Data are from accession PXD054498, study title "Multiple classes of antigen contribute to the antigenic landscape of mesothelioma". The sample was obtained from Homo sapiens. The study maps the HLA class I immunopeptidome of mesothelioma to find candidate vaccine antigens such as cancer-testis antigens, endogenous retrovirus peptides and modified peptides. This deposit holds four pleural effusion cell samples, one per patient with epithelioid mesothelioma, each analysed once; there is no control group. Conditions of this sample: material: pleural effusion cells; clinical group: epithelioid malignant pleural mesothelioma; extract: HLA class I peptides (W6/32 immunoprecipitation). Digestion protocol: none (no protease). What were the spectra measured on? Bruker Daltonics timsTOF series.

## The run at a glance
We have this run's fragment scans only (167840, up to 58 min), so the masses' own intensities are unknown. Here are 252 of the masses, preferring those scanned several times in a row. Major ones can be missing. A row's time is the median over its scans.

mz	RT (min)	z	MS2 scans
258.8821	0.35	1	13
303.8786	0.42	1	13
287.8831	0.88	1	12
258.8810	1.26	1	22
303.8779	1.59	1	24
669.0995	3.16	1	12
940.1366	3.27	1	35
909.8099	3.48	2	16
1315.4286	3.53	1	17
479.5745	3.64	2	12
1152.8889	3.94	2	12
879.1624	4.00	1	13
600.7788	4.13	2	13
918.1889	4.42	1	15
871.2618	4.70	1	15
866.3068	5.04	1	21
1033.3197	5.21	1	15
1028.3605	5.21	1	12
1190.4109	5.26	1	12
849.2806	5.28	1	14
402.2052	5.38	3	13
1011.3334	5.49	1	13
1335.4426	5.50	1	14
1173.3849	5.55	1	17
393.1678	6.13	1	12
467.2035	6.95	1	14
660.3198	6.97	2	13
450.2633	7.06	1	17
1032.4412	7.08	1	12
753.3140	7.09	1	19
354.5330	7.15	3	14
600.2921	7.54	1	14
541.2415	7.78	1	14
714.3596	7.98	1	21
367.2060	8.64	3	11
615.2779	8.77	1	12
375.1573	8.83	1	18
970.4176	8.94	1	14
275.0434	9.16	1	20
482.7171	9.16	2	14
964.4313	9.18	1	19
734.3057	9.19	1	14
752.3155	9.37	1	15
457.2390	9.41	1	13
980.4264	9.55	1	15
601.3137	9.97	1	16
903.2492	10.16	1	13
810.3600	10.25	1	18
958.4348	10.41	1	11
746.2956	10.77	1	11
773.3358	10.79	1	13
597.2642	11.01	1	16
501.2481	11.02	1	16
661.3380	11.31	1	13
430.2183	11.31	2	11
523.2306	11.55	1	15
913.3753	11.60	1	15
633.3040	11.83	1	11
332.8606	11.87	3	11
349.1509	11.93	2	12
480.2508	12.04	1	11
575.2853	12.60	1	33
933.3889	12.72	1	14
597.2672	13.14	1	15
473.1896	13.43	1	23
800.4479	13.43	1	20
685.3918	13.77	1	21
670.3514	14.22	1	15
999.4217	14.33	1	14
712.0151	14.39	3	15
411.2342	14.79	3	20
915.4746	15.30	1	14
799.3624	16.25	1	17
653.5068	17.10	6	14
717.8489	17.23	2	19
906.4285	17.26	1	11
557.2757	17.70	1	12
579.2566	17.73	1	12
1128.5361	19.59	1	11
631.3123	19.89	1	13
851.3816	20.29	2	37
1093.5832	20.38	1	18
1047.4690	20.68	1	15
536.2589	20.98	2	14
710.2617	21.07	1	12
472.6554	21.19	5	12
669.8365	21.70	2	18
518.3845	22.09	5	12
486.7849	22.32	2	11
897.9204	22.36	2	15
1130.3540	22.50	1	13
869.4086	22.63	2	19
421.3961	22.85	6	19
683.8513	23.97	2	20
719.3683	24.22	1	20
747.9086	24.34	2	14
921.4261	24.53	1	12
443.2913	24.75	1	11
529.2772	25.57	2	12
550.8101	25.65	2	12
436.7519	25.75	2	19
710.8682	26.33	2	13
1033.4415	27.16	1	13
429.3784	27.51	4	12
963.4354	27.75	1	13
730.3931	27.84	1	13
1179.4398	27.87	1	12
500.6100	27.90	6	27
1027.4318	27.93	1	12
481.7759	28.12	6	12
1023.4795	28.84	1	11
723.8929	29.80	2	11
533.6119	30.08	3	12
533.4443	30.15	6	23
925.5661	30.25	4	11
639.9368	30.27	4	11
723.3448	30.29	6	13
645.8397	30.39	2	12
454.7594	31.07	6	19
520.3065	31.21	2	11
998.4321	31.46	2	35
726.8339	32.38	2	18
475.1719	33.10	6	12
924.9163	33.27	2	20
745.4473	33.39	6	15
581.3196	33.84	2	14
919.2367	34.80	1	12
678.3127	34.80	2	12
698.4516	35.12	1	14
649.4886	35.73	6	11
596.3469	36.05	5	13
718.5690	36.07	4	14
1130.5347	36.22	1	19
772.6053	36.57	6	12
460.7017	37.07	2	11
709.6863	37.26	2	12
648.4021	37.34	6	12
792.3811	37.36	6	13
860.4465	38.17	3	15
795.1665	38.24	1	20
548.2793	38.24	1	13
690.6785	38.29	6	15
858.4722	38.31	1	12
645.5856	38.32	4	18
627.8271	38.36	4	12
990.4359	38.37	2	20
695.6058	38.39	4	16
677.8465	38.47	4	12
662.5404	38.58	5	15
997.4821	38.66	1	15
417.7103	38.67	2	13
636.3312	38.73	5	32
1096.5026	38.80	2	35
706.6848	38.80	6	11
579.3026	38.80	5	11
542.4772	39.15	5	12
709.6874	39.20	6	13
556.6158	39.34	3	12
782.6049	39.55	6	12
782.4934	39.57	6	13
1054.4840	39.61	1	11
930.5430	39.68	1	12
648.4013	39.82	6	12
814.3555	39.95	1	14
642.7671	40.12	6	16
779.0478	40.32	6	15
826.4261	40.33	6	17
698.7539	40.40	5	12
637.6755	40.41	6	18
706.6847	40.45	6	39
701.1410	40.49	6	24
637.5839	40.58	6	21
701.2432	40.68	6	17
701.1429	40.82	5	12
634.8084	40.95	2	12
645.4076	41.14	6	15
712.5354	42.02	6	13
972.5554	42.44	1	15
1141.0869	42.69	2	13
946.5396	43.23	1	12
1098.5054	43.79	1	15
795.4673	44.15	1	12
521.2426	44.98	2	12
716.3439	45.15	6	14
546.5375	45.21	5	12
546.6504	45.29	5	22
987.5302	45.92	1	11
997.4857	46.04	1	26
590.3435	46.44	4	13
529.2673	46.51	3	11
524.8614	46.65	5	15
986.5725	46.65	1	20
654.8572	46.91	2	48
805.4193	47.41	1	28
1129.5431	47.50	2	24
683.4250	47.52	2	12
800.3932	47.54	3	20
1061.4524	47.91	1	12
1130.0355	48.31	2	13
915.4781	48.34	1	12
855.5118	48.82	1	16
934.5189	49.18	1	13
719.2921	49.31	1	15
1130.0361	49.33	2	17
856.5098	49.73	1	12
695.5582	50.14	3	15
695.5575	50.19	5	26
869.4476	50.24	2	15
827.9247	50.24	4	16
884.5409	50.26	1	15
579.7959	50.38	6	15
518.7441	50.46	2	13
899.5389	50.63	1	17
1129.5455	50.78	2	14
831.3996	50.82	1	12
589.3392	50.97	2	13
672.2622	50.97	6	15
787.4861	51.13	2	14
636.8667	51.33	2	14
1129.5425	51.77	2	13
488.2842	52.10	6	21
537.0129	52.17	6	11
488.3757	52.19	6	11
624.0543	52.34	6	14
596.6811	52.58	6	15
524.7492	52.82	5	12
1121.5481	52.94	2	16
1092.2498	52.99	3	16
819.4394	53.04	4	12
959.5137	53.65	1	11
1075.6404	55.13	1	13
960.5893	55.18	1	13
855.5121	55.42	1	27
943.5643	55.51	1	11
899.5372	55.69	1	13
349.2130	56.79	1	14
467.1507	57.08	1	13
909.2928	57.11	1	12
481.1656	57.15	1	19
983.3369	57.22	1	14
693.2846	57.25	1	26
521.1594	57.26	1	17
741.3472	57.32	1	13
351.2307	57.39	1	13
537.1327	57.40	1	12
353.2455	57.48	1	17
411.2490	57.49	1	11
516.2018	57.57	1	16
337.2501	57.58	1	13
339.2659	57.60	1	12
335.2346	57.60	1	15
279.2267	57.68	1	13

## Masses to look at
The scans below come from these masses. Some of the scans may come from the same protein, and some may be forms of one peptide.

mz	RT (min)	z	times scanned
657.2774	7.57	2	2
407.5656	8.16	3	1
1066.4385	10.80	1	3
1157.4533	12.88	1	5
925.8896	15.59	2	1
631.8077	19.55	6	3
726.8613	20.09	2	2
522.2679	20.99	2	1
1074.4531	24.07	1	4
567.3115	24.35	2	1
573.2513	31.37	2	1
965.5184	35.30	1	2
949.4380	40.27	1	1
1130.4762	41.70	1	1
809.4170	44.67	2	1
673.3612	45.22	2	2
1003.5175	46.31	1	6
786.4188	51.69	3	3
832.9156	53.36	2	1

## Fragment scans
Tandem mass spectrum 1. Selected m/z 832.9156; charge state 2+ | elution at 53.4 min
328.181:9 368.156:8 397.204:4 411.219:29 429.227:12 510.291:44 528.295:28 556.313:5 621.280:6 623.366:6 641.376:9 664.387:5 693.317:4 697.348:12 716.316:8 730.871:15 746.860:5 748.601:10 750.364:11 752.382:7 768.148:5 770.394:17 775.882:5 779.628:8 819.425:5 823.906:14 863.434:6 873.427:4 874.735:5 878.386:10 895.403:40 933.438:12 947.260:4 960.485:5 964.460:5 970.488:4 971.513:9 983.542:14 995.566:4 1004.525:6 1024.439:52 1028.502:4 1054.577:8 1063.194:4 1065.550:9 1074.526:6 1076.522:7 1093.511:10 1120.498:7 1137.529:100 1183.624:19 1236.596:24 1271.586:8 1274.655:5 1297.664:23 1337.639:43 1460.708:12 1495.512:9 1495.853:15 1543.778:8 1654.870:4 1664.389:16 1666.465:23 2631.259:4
What each peak is: 368.156 -> y2 +YW | 895.403 -> y7 | 1024.439 -> y8 +E | 1137.529 -> y9 +I | 1236.596 -> y10 +V | 1337.639 -> y11 +T | 328.181 -> b3 +DVI | 429.227 -> b4 +T | 528.295 -> b5 +V | 641.376 -> b6 +I | 983.542 -> b9 +EGR | 1054.577 -> b10 +A | 1183.624 -> b11 +E | 1297.664 -> b12 +N | 1460.708 -> b13 +Y | 730.871 -> b13++ | 878.386 -> y7-NH3 | 1120.498 -> y9-NH3 | 411.219 -> b4-H2O | 510.291 -> b5-H2O | 623.366 -> b6-H2O | 823.906 -> parent-H2O++
Best match: DVITVIEGRAENYW (prob. 99%)
Protein: Activated CDC42 kinase 1 (TNK2, Q07912)

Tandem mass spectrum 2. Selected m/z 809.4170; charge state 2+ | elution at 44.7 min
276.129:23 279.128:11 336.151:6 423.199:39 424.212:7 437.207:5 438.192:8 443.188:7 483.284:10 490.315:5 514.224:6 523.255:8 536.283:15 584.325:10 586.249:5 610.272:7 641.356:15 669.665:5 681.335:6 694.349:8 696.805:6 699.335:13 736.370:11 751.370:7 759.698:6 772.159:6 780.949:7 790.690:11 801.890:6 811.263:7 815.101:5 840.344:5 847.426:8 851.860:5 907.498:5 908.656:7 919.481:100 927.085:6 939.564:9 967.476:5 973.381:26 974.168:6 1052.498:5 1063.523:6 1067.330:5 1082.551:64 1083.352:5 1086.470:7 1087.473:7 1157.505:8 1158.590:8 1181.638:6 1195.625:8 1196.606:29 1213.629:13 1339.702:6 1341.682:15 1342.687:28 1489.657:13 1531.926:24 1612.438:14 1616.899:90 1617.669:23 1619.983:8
What each peak is: 279.128 -> y2 +PY | 336.151 -> y3 +G | 437.207 -> y4 +T | 694.349 -> y7 +TGV | 919.481 -> y9 +PK | 1195.625 -> y11 +LY | 1342.687 -> y12 +F | 276.129 -> b2 +FQ | 423.199 -> b3 +F | 536.283 -> b4 +L | 699.335 -> b5 +Y | 1082.551 -> b9 | 1181.638 -> b10 +V | 1339.702 -> b12 +TG | 681.335 -> b5-H2O | 907.498 -> b7-NH3 | 483.284 -> internal PKTGV
Best match: FQFLYPKTGVTGPY (prob. 99%)
Protein: ATP synthase peripheral stalk subunit b, mitochondrial (ATP5PB, P24539)

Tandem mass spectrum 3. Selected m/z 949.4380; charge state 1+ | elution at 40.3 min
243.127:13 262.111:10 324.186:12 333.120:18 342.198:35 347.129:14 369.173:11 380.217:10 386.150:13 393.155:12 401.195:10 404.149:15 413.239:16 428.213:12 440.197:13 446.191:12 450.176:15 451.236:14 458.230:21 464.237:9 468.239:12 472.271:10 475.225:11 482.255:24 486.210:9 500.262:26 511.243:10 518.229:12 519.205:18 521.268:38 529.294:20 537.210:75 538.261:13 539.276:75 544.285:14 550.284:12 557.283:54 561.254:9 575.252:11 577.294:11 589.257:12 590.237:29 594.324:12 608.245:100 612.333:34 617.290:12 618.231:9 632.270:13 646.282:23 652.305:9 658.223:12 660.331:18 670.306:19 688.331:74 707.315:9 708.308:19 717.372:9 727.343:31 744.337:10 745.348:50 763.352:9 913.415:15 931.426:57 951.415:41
What each peak is: 262.111 -> y2 +GW | 393.155 -> y3 +M | 450.176 -> y4 +G | 537.210 -> y5 +S | 608.245 -> y6 +A | 707.315 -> y7 +V | 243.127 -> b2 +EL | 342.198 -> b3 +V | 413.239 -> b4 +A | 500.262 -> b5 +S | 557.283 -> b6 +G | 688.331 -> b7 +M | 745.348 -> b8 +G | 519.205 -> y5-H2O | 590.237 -> y6-H2O | 482.255 -> b5-H2O | 539.276 -> b6-H2O | 670.306 -> b7-H2O | 727.343 -> b8-H2O | 472.271 -> a5 | 529.294 -> a6 | 660.331 -> a7 | 931.426 -> parent-H2O | 333.120 -> internal SGMG | 347.129 -> internal ASGM
Best match: ELVASGMGW (prob. 99%)
Protein: Intercellular adhesion molecule 3 (ICAM3, P32942)

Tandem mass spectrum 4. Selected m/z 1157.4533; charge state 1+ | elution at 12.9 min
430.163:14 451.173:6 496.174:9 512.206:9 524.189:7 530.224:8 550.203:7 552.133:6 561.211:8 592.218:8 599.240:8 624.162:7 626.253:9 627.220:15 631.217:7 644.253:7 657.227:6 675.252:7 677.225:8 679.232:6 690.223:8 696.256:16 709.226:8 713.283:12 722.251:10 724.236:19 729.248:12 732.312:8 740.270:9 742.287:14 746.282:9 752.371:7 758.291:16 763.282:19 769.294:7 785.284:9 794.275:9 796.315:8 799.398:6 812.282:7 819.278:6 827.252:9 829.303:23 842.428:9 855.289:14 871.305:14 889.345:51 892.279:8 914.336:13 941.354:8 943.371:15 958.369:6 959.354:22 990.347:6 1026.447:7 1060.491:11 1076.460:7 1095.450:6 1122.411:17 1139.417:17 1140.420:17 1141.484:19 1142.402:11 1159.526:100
What each peak is: 742.287 -> y6 | 829.303 -> y7 +S | 943.371 -> y8 +N | 530.224 -> b5 | 644.253 -> b6 +N | 758.291 -> b7 +N | 889.345 -> b8 +M | 812.282 -> y7-NH3 | 512.206 -> b5-H2O | 626.253 -> b6-H2O | 627.220 -> b6-NH3 | 740.270 -> b7-H2O | 871.305 -> b8-H2O | 958.369 -> b9-H2O | 959.354 -> b9-NH3 | 1139.417 -> parent-H2O | 1140.420 -> parent-NH3 | 430.163 -> internal NSNN
Best match: DVNSNNNMSY (prob. 99%)
Protein: Activating transcription factor 7-interacting protein 1 (ATF7IP, Q6VMQ6)

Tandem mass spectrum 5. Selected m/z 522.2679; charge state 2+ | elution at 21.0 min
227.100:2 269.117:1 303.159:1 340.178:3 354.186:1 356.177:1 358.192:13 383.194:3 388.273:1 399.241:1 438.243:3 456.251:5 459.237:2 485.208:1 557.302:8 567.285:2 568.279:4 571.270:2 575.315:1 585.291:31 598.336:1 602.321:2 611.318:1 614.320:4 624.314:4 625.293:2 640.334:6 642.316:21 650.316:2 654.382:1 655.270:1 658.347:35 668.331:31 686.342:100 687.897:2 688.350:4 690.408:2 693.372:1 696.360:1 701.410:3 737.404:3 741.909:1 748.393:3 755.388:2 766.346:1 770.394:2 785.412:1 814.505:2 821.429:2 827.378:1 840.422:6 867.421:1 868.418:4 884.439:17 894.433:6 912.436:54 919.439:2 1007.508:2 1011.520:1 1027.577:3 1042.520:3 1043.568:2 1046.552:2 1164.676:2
What each peak is: 358.192 -> y3 +PEL | 459.237 -> y4 +T | 399.241 -> b3 +ERI | 456.251 -> b4 +G | 585.291 -> b5 +E | 686.342 -> b6 +T | 912.436 -> b8 +PE | 340.178 -> y3-H2O | 269.117 -> b2-NH3 | 438.243 -> b4-H2O | 567.285 -> b5-H2O | 568.279 -> b5-NH3 | 668.331 -> b6-H2O | 766.346 -> b7-NH3 | 383.194 -> b7-H2O++ | 894.433 -> b8-H2O | 557.302 -> a5 | 658.347 -> a6 | 884.439 -> a8 | 227.100 -> internal PE
Best match: ERIGETPEL (prob. 99%)
Protein: tRNA wybutosine-synthesizing protein 4 (LCMT2, O60294)

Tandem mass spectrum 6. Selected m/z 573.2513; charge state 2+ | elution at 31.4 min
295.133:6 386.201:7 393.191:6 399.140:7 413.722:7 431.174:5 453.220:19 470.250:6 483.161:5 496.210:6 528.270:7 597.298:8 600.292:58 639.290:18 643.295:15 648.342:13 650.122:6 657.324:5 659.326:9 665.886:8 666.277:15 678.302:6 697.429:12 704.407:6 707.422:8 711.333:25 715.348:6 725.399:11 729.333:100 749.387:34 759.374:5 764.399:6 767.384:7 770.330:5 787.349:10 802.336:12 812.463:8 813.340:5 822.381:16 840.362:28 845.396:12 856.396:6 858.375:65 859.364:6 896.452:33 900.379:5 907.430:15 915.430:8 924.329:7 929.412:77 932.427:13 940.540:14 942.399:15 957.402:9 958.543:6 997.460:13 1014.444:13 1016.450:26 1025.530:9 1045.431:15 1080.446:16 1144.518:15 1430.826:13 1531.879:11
What each peak is: 453.220 -> y3 +FMR | 600.292 -> y4 +F | 729.333 -> y5 +E | 858.375 -> y6 +E | 929.412 -> y7 +A | 1016.450 -> y8 +S | 859.364 -> y6 13C
Best match: ESAEEFFMR (prob. 99%)
Protein: Globoside alpha-1,3-N-acetylgalactosaminyltransferase 1 (GBGT1, Q8N5D6)

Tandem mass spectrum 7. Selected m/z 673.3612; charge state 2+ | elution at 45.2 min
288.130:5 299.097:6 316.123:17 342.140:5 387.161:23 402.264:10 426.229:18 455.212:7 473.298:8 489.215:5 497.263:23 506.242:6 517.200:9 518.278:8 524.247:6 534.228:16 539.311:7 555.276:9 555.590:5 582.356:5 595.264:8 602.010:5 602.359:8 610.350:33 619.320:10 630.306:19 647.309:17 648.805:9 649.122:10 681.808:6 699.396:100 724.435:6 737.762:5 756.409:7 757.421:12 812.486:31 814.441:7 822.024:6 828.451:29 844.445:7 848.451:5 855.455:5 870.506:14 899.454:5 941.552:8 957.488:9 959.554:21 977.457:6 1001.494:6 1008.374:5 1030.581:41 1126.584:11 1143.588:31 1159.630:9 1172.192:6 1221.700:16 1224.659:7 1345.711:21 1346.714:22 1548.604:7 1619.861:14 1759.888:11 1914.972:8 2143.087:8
What each peak is: 402.264 -> y4 | 473.298 -> y5 +A | 602.359 -> y6 +E | 699.396 -> y7 +P | 812.486 -> y8 +L | 959.554 -> y9 +F | 1030.581 -> y10 +A | 1159.630 -> y11 +E | 316.123 -> b2 +WE | 387.161 -> b3 +A | 534.228 -> b4 +F | 647.309 -> b5 +L | 1143.588 -> b10 | 941.552 -> y9-H2O | 1126.584 -> b10-NH3 | 288.130 -> a2 | 619.320 -> a5 | 1345.711 -> parent | 426.229 -> internal PEAK | 497.263 -> internal PEAKA | 610.350 -> internal PEAKAI | 1346.714 -> parent 13C
Best match: WEAFLPEAKAIA (prob. 99%)
Protein: Sorting nexin-2 (SNX2, O60749)

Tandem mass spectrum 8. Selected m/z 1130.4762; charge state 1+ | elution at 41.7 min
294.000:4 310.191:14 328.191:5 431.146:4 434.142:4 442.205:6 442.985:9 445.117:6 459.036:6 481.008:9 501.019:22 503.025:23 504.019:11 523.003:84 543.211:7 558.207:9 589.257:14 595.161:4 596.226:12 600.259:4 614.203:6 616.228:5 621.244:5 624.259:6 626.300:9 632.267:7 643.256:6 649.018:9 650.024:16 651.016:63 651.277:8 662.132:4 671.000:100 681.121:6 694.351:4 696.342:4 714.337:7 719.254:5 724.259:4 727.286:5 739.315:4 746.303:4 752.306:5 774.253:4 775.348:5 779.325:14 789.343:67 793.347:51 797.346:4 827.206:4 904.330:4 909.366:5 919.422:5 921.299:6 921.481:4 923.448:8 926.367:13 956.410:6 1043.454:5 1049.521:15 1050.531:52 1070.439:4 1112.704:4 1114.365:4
What each peak is: 793.347 -> y6 | 956.410 -> y7 +Y | 1043.454 -> y8 +S | 797.346 -> b7 | 926.367 -> b8 +E | 775.348 -> y6-H2O | 632.267 -> b6-H2O | 779.325 -> b7-H2O | 909.366 -> b8-NH3
Best match: SSYPNTFEW (prob. 90%)
Protein: Mitotic checkpoint serine/threonine-protein kinase BUB1 (BUB1, O43683)

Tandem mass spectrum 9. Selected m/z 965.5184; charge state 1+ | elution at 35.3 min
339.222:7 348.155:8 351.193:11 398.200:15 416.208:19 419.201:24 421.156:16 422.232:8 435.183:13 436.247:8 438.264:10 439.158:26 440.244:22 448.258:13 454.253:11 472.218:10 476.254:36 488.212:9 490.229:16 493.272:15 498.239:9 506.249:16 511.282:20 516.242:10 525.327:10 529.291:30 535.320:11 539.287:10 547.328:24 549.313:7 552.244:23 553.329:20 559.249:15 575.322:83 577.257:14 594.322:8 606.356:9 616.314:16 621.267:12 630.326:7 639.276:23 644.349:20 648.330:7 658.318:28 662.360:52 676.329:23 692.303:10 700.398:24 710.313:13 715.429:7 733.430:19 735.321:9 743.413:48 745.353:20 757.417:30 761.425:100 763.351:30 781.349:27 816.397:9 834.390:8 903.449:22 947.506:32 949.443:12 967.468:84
What each peak is: 700.398 -> y6 | 757.417 -> y7 +G | 476.254 -> b5 | 575.322 -> b6 +V | 662.360 -> b7 +S | 761.425 -> b8 +V | 644.349 -> b7-H2O | 743.413 -> b8-H2O | 448.258 -> a5 | 547.328 -> a6 | 733.430 -> a8 | 947.506 -> parent-H2O
Best match: HAGPIVSVW (prob. 99%)
Protein: Regulation of nuclear pre-mRNA domain-containing protein 1B (RPRD1B, Q9NQG5)

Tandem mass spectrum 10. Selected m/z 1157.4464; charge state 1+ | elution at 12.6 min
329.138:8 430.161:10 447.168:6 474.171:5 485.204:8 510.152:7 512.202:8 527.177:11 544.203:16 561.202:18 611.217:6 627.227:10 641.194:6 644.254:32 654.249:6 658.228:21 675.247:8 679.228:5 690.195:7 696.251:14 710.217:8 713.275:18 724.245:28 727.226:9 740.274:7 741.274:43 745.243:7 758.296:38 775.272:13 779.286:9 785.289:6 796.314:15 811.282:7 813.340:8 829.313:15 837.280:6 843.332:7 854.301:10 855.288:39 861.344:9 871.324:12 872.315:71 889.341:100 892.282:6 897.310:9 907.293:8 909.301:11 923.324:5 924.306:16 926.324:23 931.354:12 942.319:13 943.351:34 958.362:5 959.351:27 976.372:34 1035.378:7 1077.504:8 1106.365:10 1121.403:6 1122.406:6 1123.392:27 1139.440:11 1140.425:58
Same precursor as scan 4 and at about the same time. Recurring here: that scan's b6, b7, b8, y7 and y8.
What each peak is: 829.313 -> y7 | 943.351 -> y8 +N | 329.138 -> b3 +DVN | 644.254 -> b6 +SNN | 758.296 -> b7 +N | 889.341 -> b8 +M | 976.372 -> b9 +S | 611.217 -> y5-NH3 | 724.245 -> y6-H2O | 811.282 -> y7-H2O | 926.324 -> y8-NH3 | 512.202 -> b5-H2O | 627.227 -> b6-NH3 | 740.274 -> b7-H2O | 741.274 -> b7-NH3 | 871.324 -> b8-H2O | 872.315 -> b8-NH3 | 958.362 -> b9-H2O | 959.351 -> b9-NH3 | 861.344 -> a8 | 1139.440 -> parent-H2O | 1140.425 -> parent-NH3 | 430.161 -> internal NSNN | 447.168 -> internal NNMS | 474.171 -> internal NNNM
Best match: DVNSNNNMSY (prob. 99%)
Protein: Activating transcription factor 7-interacting protein 1 (ATF7IP, Q6VMQ6)

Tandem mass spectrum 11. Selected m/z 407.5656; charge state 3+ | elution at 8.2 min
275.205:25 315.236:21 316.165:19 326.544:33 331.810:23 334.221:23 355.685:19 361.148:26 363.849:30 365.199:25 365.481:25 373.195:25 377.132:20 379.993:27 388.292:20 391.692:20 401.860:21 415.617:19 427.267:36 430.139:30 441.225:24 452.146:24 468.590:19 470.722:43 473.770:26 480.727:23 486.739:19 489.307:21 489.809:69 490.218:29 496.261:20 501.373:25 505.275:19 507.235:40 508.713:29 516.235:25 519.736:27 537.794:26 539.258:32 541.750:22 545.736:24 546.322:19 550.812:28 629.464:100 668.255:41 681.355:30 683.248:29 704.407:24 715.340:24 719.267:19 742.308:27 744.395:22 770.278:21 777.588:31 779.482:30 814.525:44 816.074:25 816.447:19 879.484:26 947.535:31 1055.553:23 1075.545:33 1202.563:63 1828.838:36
What each peak is: 275.205 -> y2 +KK | 388.292 -> y3 +I | 501.373 -> y4 +I | 629.464 -> y5 +K | 315.236 -> y5++ | 814.525 -> y7 +GQ | 489.307 -> y8++ +Y | 326.544 -> y8+++ | 546.322 -> y9++ +N | 537.794 -> b9++
Best match: ENYGQKIIKK (prob. 99%)
Protein: Polycomb protein SUZ12 (SUZ12, Q15022)

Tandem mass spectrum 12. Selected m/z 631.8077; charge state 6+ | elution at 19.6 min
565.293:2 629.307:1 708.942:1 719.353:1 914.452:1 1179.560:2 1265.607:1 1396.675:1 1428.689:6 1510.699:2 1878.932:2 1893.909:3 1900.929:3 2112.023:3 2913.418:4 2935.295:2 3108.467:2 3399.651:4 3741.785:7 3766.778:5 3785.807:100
What each peak is: no ion series assigned
Best match: not identified

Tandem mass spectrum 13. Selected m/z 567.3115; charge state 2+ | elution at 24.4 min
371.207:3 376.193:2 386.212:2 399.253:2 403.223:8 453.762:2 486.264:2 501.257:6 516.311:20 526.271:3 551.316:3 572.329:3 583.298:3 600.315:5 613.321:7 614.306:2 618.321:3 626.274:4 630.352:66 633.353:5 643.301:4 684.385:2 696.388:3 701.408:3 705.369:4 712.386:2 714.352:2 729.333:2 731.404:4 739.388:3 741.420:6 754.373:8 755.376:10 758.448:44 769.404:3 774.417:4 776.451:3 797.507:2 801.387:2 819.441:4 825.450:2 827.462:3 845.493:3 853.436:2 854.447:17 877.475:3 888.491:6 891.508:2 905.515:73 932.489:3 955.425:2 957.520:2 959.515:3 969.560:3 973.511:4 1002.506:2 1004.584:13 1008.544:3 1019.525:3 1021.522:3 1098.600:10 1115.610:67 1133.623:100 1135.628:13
What each peak is: 403.223 -> y3 +IDR | 516.311 -> y4 +L | 630.352 -> y5 +N | 758.448 -> y6 +K | 905.515 -> y7 +F | 1004.584 -> y8 +V | 618.321 -> b5 | 731.404 -> b6 +L | 959.515 -> b8 +ID | 613.321 -> y5-NH3 | 741.420 -> y6-NH3 | 888.491 -> y7-NH3 | 486.264 -> b4-H2O | 600.315 -> b5-H2O | 827.462 -> b7-NH3 | 1133.623 -> parent
Best match: EVFKNLIDR (prob. 99%)
Protein: N-alpha-acetyltransferase 16, NatA auxiliary subunit (NAA16, Q6N069)

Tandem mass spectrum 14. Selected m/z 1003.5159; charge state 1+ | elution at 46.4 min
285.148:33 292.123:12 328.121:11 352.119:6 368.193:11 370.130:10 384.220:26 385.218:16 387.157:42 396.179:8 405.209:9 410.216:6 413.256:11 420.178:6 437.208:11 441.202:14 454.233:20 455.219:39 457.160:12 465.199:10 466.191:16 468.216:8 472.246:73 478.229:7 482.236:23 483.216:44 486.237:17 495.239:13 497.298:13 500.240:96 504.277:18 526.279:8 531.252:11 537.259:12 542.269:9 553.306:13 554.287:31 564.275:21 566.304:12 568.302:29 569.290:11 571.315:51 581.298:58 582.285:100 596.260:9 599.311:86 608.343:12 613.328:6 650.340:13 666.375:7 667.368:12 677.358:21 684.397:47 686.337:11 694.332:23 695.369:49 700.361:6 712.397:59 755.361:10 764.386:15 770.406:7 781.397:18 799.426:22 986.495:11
What each peak is: 292.123 -> y2 +SW | 405.209 -> y3 +L | 504.277 -> y4 +V | 387.157 -> b4 | 500.240 -> b5 +I | 599.311 -> b6 +V | 712.397 -> b7 +L | 799.426 -> b8 +S | 770.406 -> y7-H2O | 370.130 -> b4-NH3 | 482.236 -> b5-H2O | 483.216 -> b5-NH3 | 581.298 -> b6-H2O | 582.285 -> b6-NH3 | 695.369 -> b7-NH3 | 781.397 -> b8-H2O | 472.246 -> a5 | 571.315 -> a6 | 684.397 -> a7 | 986.495 -> parent-NH3 | 285.148 -> internal NGI | 384.220 -> internal NGIV
Best match: SQNGIVLSW (prob. 99%)
Protein: Activating transcription factor 7-interacting protein 1 (ATF7IP, Q6VMQ6)

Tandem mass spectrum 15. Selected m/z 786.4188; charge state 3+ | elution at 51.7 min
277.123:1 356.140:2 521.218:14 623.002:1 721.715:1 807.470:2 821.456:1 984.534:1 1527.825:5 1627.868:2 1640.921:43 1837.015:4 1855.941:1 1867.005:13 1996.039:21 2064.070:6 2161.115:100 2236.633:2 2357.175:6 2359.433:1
What each peak is: 521.218 -> y4 | 1627.868 -> y14 | 2064.070 -> y18 | 2161.115 -> y19 +P | 1837.015 -> b17 | 277.123 -> y2-H2O | 356.140 -> internal PEE
Best match: PVPPLPEYGGKVRYGLIPEEF (prob. 60%)
Protein: ATP synthase peripheral stalk subunit b, mitochondrial (ATP5PB, P24539), if the peptide is right

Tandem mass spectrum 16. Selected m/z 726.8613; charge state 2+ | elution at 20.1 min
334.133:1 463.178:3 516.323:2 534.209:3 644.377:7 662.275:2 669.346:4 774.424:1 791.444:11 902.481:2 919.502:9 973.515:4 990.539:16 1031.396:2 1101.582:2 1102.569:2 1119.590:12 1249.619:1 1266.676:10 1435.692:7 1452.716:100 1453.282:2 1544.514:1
What each peak is: 516.323 -> y4 | 644.377 -> y5 +Q | 791.444 -> y6 +F | 919.502 -> y7 +Q | 990.539 -> y8 +A | 1119.590 -> y9 +E | 669.346 -> y11++ +AF | 334.133 -> b3 +DAF | 463.178 -> b4 +E | 534.209 -> b5 +A | 662.275 -> b6 +Q | 774.424 -> y6-NH3 | 902.481 -> y7-NH3 | 973.515 -> y8-NH3 | 1101.582 -> y9-H2O | 1102.569 -> y9-NH3 | 1249.619 -> y10-NH3 | 1452.716 -> parent
Best match: DAFEAQFQKNVR (prob. 99%)
Protein: Mitotic checkpoint serine/threonine-protein kinase BUB1 (BUB1, O43683)

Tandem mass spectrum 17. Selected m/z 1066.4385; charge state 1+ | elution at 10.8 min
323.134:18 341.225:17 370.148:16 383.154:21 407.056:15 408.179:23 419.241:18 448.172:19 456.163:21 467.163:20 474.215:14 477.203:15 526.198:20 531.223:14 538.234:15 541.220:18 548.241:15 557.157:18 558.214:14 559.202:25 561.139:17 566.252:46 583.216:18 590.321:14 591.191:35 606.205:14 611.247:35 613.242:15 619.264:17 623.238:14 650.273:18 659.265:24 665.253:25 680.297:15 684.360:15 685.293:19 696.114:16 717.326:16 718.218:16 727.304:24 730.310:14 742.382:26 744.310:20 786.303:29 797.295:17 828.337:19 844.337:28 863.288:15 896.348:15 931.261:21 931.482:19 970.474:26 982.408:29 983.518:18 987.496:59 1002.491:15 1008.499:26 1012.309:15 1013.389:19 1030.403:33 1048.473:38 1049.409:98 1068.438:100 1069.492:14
What each peak is: 408.179 -> y4 | 566.252 -> y6 +GT | 680.297 -> y7 +N | 558.214 -> b5 | 659.265 -> b6 +T | 730.310 -> b7 +A | 844.337 -> b8 +N | 548.241 -> y6-H2O | 1049.409 -> parent-NH3
Best match: EEQNGTANGF (prob. 95%)
Protein: Polycomb protein SUZ12 (SUZ12, Q15022)

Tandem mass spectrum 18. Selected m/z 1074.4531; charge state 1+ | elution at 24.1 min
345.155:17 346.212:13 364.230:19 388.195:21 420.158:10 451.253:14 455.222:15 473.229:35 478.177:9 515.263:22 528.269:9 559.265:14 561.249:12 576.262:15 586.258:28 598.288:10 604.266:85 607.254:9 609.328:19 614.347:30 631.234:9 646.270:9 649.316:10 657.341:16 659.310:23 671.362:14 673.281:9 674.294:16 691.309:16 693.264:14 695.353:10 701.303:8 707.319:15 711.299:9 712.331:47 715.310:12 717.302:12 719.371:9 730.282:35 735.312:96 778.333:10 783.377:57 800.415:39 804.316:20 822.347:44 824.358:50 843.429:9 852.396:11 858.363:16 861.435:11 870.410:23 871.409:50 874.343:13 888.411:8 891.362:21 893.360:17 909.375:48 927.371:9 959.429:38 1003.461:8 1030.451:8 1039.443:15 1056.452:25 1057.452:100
What each peak is: 730.282 -> y6 | 858.363 -> y7 +K | 959.429 -> y8 +T | 473.229 -> b4 | 604.266 -> b5 +M | 735.312 -> b6 +M | 822.347 -> b7 +S | 909.375 -> b8 +S | 455.222 -> b4-H2O | 586.258 -> b5-H2O | 717.302 -> b6-H2O | 804.316 -> b7-H2O | 891.362 -> b8-H2O | 707.319 -> a6 | 1056.452 -> parent-H2O | 1057.452 -> parent-NH3 | 388.195 -> internal KQM | 478.177 -> internal QMMS
Best match: DTKQMMSSF (prob. 99%)
Protein: PAT complex subunit Asterix (WDR83OS, Q9Y284)

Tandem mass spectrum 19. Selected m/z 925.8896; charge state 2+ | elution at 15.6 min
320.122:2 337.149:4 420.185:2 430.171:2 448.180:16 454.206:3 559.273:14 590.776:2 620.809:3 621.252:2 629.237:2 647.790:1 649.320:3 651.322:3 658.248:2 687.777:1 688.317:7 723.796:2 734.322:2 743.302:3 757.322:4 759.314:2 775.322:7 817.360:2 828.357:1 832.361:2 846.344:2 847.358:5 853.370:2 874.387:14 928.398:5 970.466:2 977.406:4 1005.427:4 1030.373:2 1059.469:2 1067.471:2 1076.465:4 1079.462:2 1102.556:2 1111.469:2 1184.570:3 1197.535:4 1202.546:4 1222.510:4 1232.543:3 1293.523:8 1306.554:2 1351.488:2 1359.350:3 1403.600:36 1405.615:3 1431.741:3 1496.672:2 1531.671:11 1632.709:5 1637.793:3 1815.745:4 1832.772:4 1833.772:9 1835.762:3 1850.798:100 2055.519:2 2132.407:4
What each peak is: 559.273 -> y5 | 688.317 -> y6 +E | 817.360 -> y7 +E | 874.387 -> y8 +G | 1005.427 -> y9 +M | 1076.465 -> y10 +A | 1306.554 -> y12 +TE | 1403.600 -> y13 +P | 1531.671 -> y14 +Q | 320.122 -> b3 +TSM | 448.180 -> b4 +Q | 775.322 -> b7 +PTE | 846.344 -> b8 +A | 977.406 -> b9 +M | 1632.709 -> b15 | 1059.469 -> y10-NH3 | 430.171 -> b4-H2O | 629.237 -> b6-NH3 | 757.322 -> b7-H2O | 828.357 -> b8-H2O | 420.185 -> a4 | 1850.798 -> parent
Best match: TSMQPTEAMGEEPSRAE (prob. 99%)
Protein: Intercellular adhesion molecule 3 (ICAM3, P32942)

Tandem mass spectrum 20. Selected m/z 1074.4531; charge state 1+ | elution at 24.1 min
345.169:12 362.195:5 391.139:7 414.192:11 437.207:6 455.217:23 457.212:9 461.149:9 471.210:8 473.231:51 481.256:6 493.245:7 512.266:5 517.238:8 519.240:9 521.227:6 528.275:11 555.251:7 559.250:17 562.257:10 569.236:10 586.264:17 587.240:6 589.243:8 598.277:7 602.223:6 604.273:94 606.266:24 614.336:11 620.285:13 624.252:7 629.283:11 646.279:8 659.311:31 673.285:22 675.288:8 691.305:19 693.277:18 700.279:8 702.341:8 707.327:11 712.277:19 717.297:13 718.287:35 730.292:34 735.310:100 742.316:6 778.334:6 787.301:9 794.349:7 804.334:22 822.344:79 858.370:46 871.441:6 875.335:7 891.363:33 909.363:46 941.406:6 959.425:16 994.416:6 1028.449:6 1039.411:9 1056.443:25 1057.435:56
Same precursor as scan 18 and at about the same time. Shared peaks include that scan's b4, b5, b6, b7, b8, y6, y7 and y8.
What each peak is: 602.223 -> y5 | 730.292 -> y6 +Q | 858.370 -> y7 +K | 959.425 -> y8 +T | 345.169 -> b3 +DTK | 473.231 -> b4 +Q | 604.273 -> b5 +M | 735.310 -> b6 +M | 822.344 -> b7 +S | 909.363 -> b8 +S | 712.277 -> y6-H2O | 941.406 -> y8-H2O | 455.217 -> b4-H2O | 586.264 -> b5-H2O | 587.240 -> b5-NH3 | 717.297 -> b6-H2O | 718.287 -> b6-NH3 | 804.334 -> b7-H2O | 891.363 -> b8-H2O | 794.349 -> a7 | 1056.443 -> parent-H2O | 1057.435 -> parent-NH3 | 391.139 -> internal QMM | 519.240 -> internal KQMM
Best match: DTKQMMSSF (prob. 99%)
Protein: PAT complex subunit Asterix (WDR83OS, Q9Y284)

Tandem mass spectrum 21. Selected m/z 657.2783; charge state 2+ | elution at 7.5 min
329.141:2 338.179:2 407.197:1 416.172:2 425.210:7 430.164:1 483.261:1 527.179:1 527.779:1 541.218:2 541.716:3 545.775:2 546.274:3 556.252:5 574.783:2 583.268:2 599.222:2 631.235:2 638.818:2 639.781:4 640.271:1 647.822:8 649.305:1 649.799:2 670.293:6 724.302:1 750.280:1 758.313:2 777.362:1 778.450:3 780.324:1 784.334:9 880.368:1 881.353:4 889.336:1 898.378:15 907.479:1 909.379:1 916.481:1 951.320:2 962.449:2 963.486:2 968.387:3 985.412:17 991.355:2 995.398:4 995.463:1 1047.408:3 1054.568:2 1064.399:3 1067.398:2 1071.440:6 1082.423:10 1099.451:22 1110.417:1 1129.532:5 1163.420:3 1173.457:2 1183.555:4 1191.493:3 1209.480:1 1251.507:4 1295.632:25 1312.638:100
Compared with scan 4, this peptide measures about 156.10 Da heavier. The peaks in common include scan 4's b8. Moved by the same mass: that scan's y6 to 898.378 (y7 here), y7 to 985.412 (y8 here), y8 to 1099.451 (y9 here).
What each peak is: 338.179 -> y2 +YR | 425.210 -> y3 +S | 556.252 -> y4 +M | 670.293 -> y5 +N | 784.334 -> y6 +N | 898.378 -> y7 +N | 985.412 -> y8 +S | 1099.451 -> y9 +N | 329.141 -> b3 +DVN | 416.172 -> b4 +S | 758.313 -> b7 +NNN | 889.336 -> b8 +M | 407.197 -> y3-H2O | 880.368 -> y7-H2O | 881.353 -> y7-NH3 | 968.387 -> y8-NH3 | 1082.423 -> y9-NH3 | 541.218 -> y9-H2O++ | 541.716 -> y9-NH3++ | 430.164 -> internal NSNN
Best match: DVNSNNNMSYR (prob. 99%)
Protein: Activating transcription factor 7-interacting protein 1 (ATF7IP, Q6VMQ6)

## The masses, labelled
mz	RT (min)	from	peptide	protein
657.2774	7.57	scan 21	DVNSNNNMSYR	ATF7IP
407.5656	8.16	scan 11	ENYGQKIIKK	SUZ12
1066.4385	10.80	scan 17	EEQNGTANGF	SUZ12
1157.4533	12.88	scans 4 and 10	DVNSNNNMSY	ATF7IP
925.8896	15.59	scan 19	TSMQPTEAMGEEPSRAE	ICAM3
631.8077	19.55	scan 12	not assigned	-
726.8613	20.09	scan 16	DAFEAQFQKNVR	BUB1
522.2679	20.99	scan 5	ERIGETPEL	LCMT2
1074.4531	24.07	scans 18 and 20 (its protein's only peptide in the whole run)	DTKQMMSSF	WDR83OS (rests on one peptide)
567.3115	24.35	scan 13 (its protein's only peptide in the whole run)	EVFKNLIDR	NAA16 (rests on one peptide)
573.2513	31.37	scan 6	ESAEEFFMR	GBGT1
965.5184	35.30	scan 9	HAGPIVSVW	RPRD1B
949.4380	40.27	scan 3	ELVASGMGW	ICAM3
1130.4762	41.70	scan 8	SSYPNTFEW	BUB1
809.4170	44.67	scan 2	FQFLYPKTGVTGPY	ATP5PB
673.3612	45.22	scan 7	WEAFLPEAKAIA	SNX2
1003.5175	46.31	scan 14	SQNGIVLSW	ATF7IP
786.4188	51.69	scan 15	PVPPLPEYGGKVRYGLIPEEF (uncertain)	ATP5PB, if the peptide is right
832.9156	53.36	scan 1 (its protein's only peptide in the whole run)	DVITVIEGRAENYW	TNK2 (rests on one peptide)

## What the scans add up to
- Scans 3 and 19: 2 peptides of Intercellular adhesion molecule 3 (ICAM3, P32942). These scans cover residues 72-80 and 531-547 of its 547 residues.
- Scans 4, 10, 14 and 21: 3 peptides of Activating transcription factor 7-interacting protein 1 (ATF7IP, Q6VMQ6). These scans cover residues 680-690 and 1173-1181 of its 1270 residues.
- Scans 8 and 16: 2 peptides of Mitotic checkpoint serine/threonine-protein kinase BUB1 (BUB1, O43683). These scans cover residues 498-509 and 759-767 of its 1085 residues.
- Scans 11 and 17: 2 peptides of Polycomb protein SUZ12 (SUZ12, Q15022). These scans cover residues 641-650 and 703-712 of its 739 residues.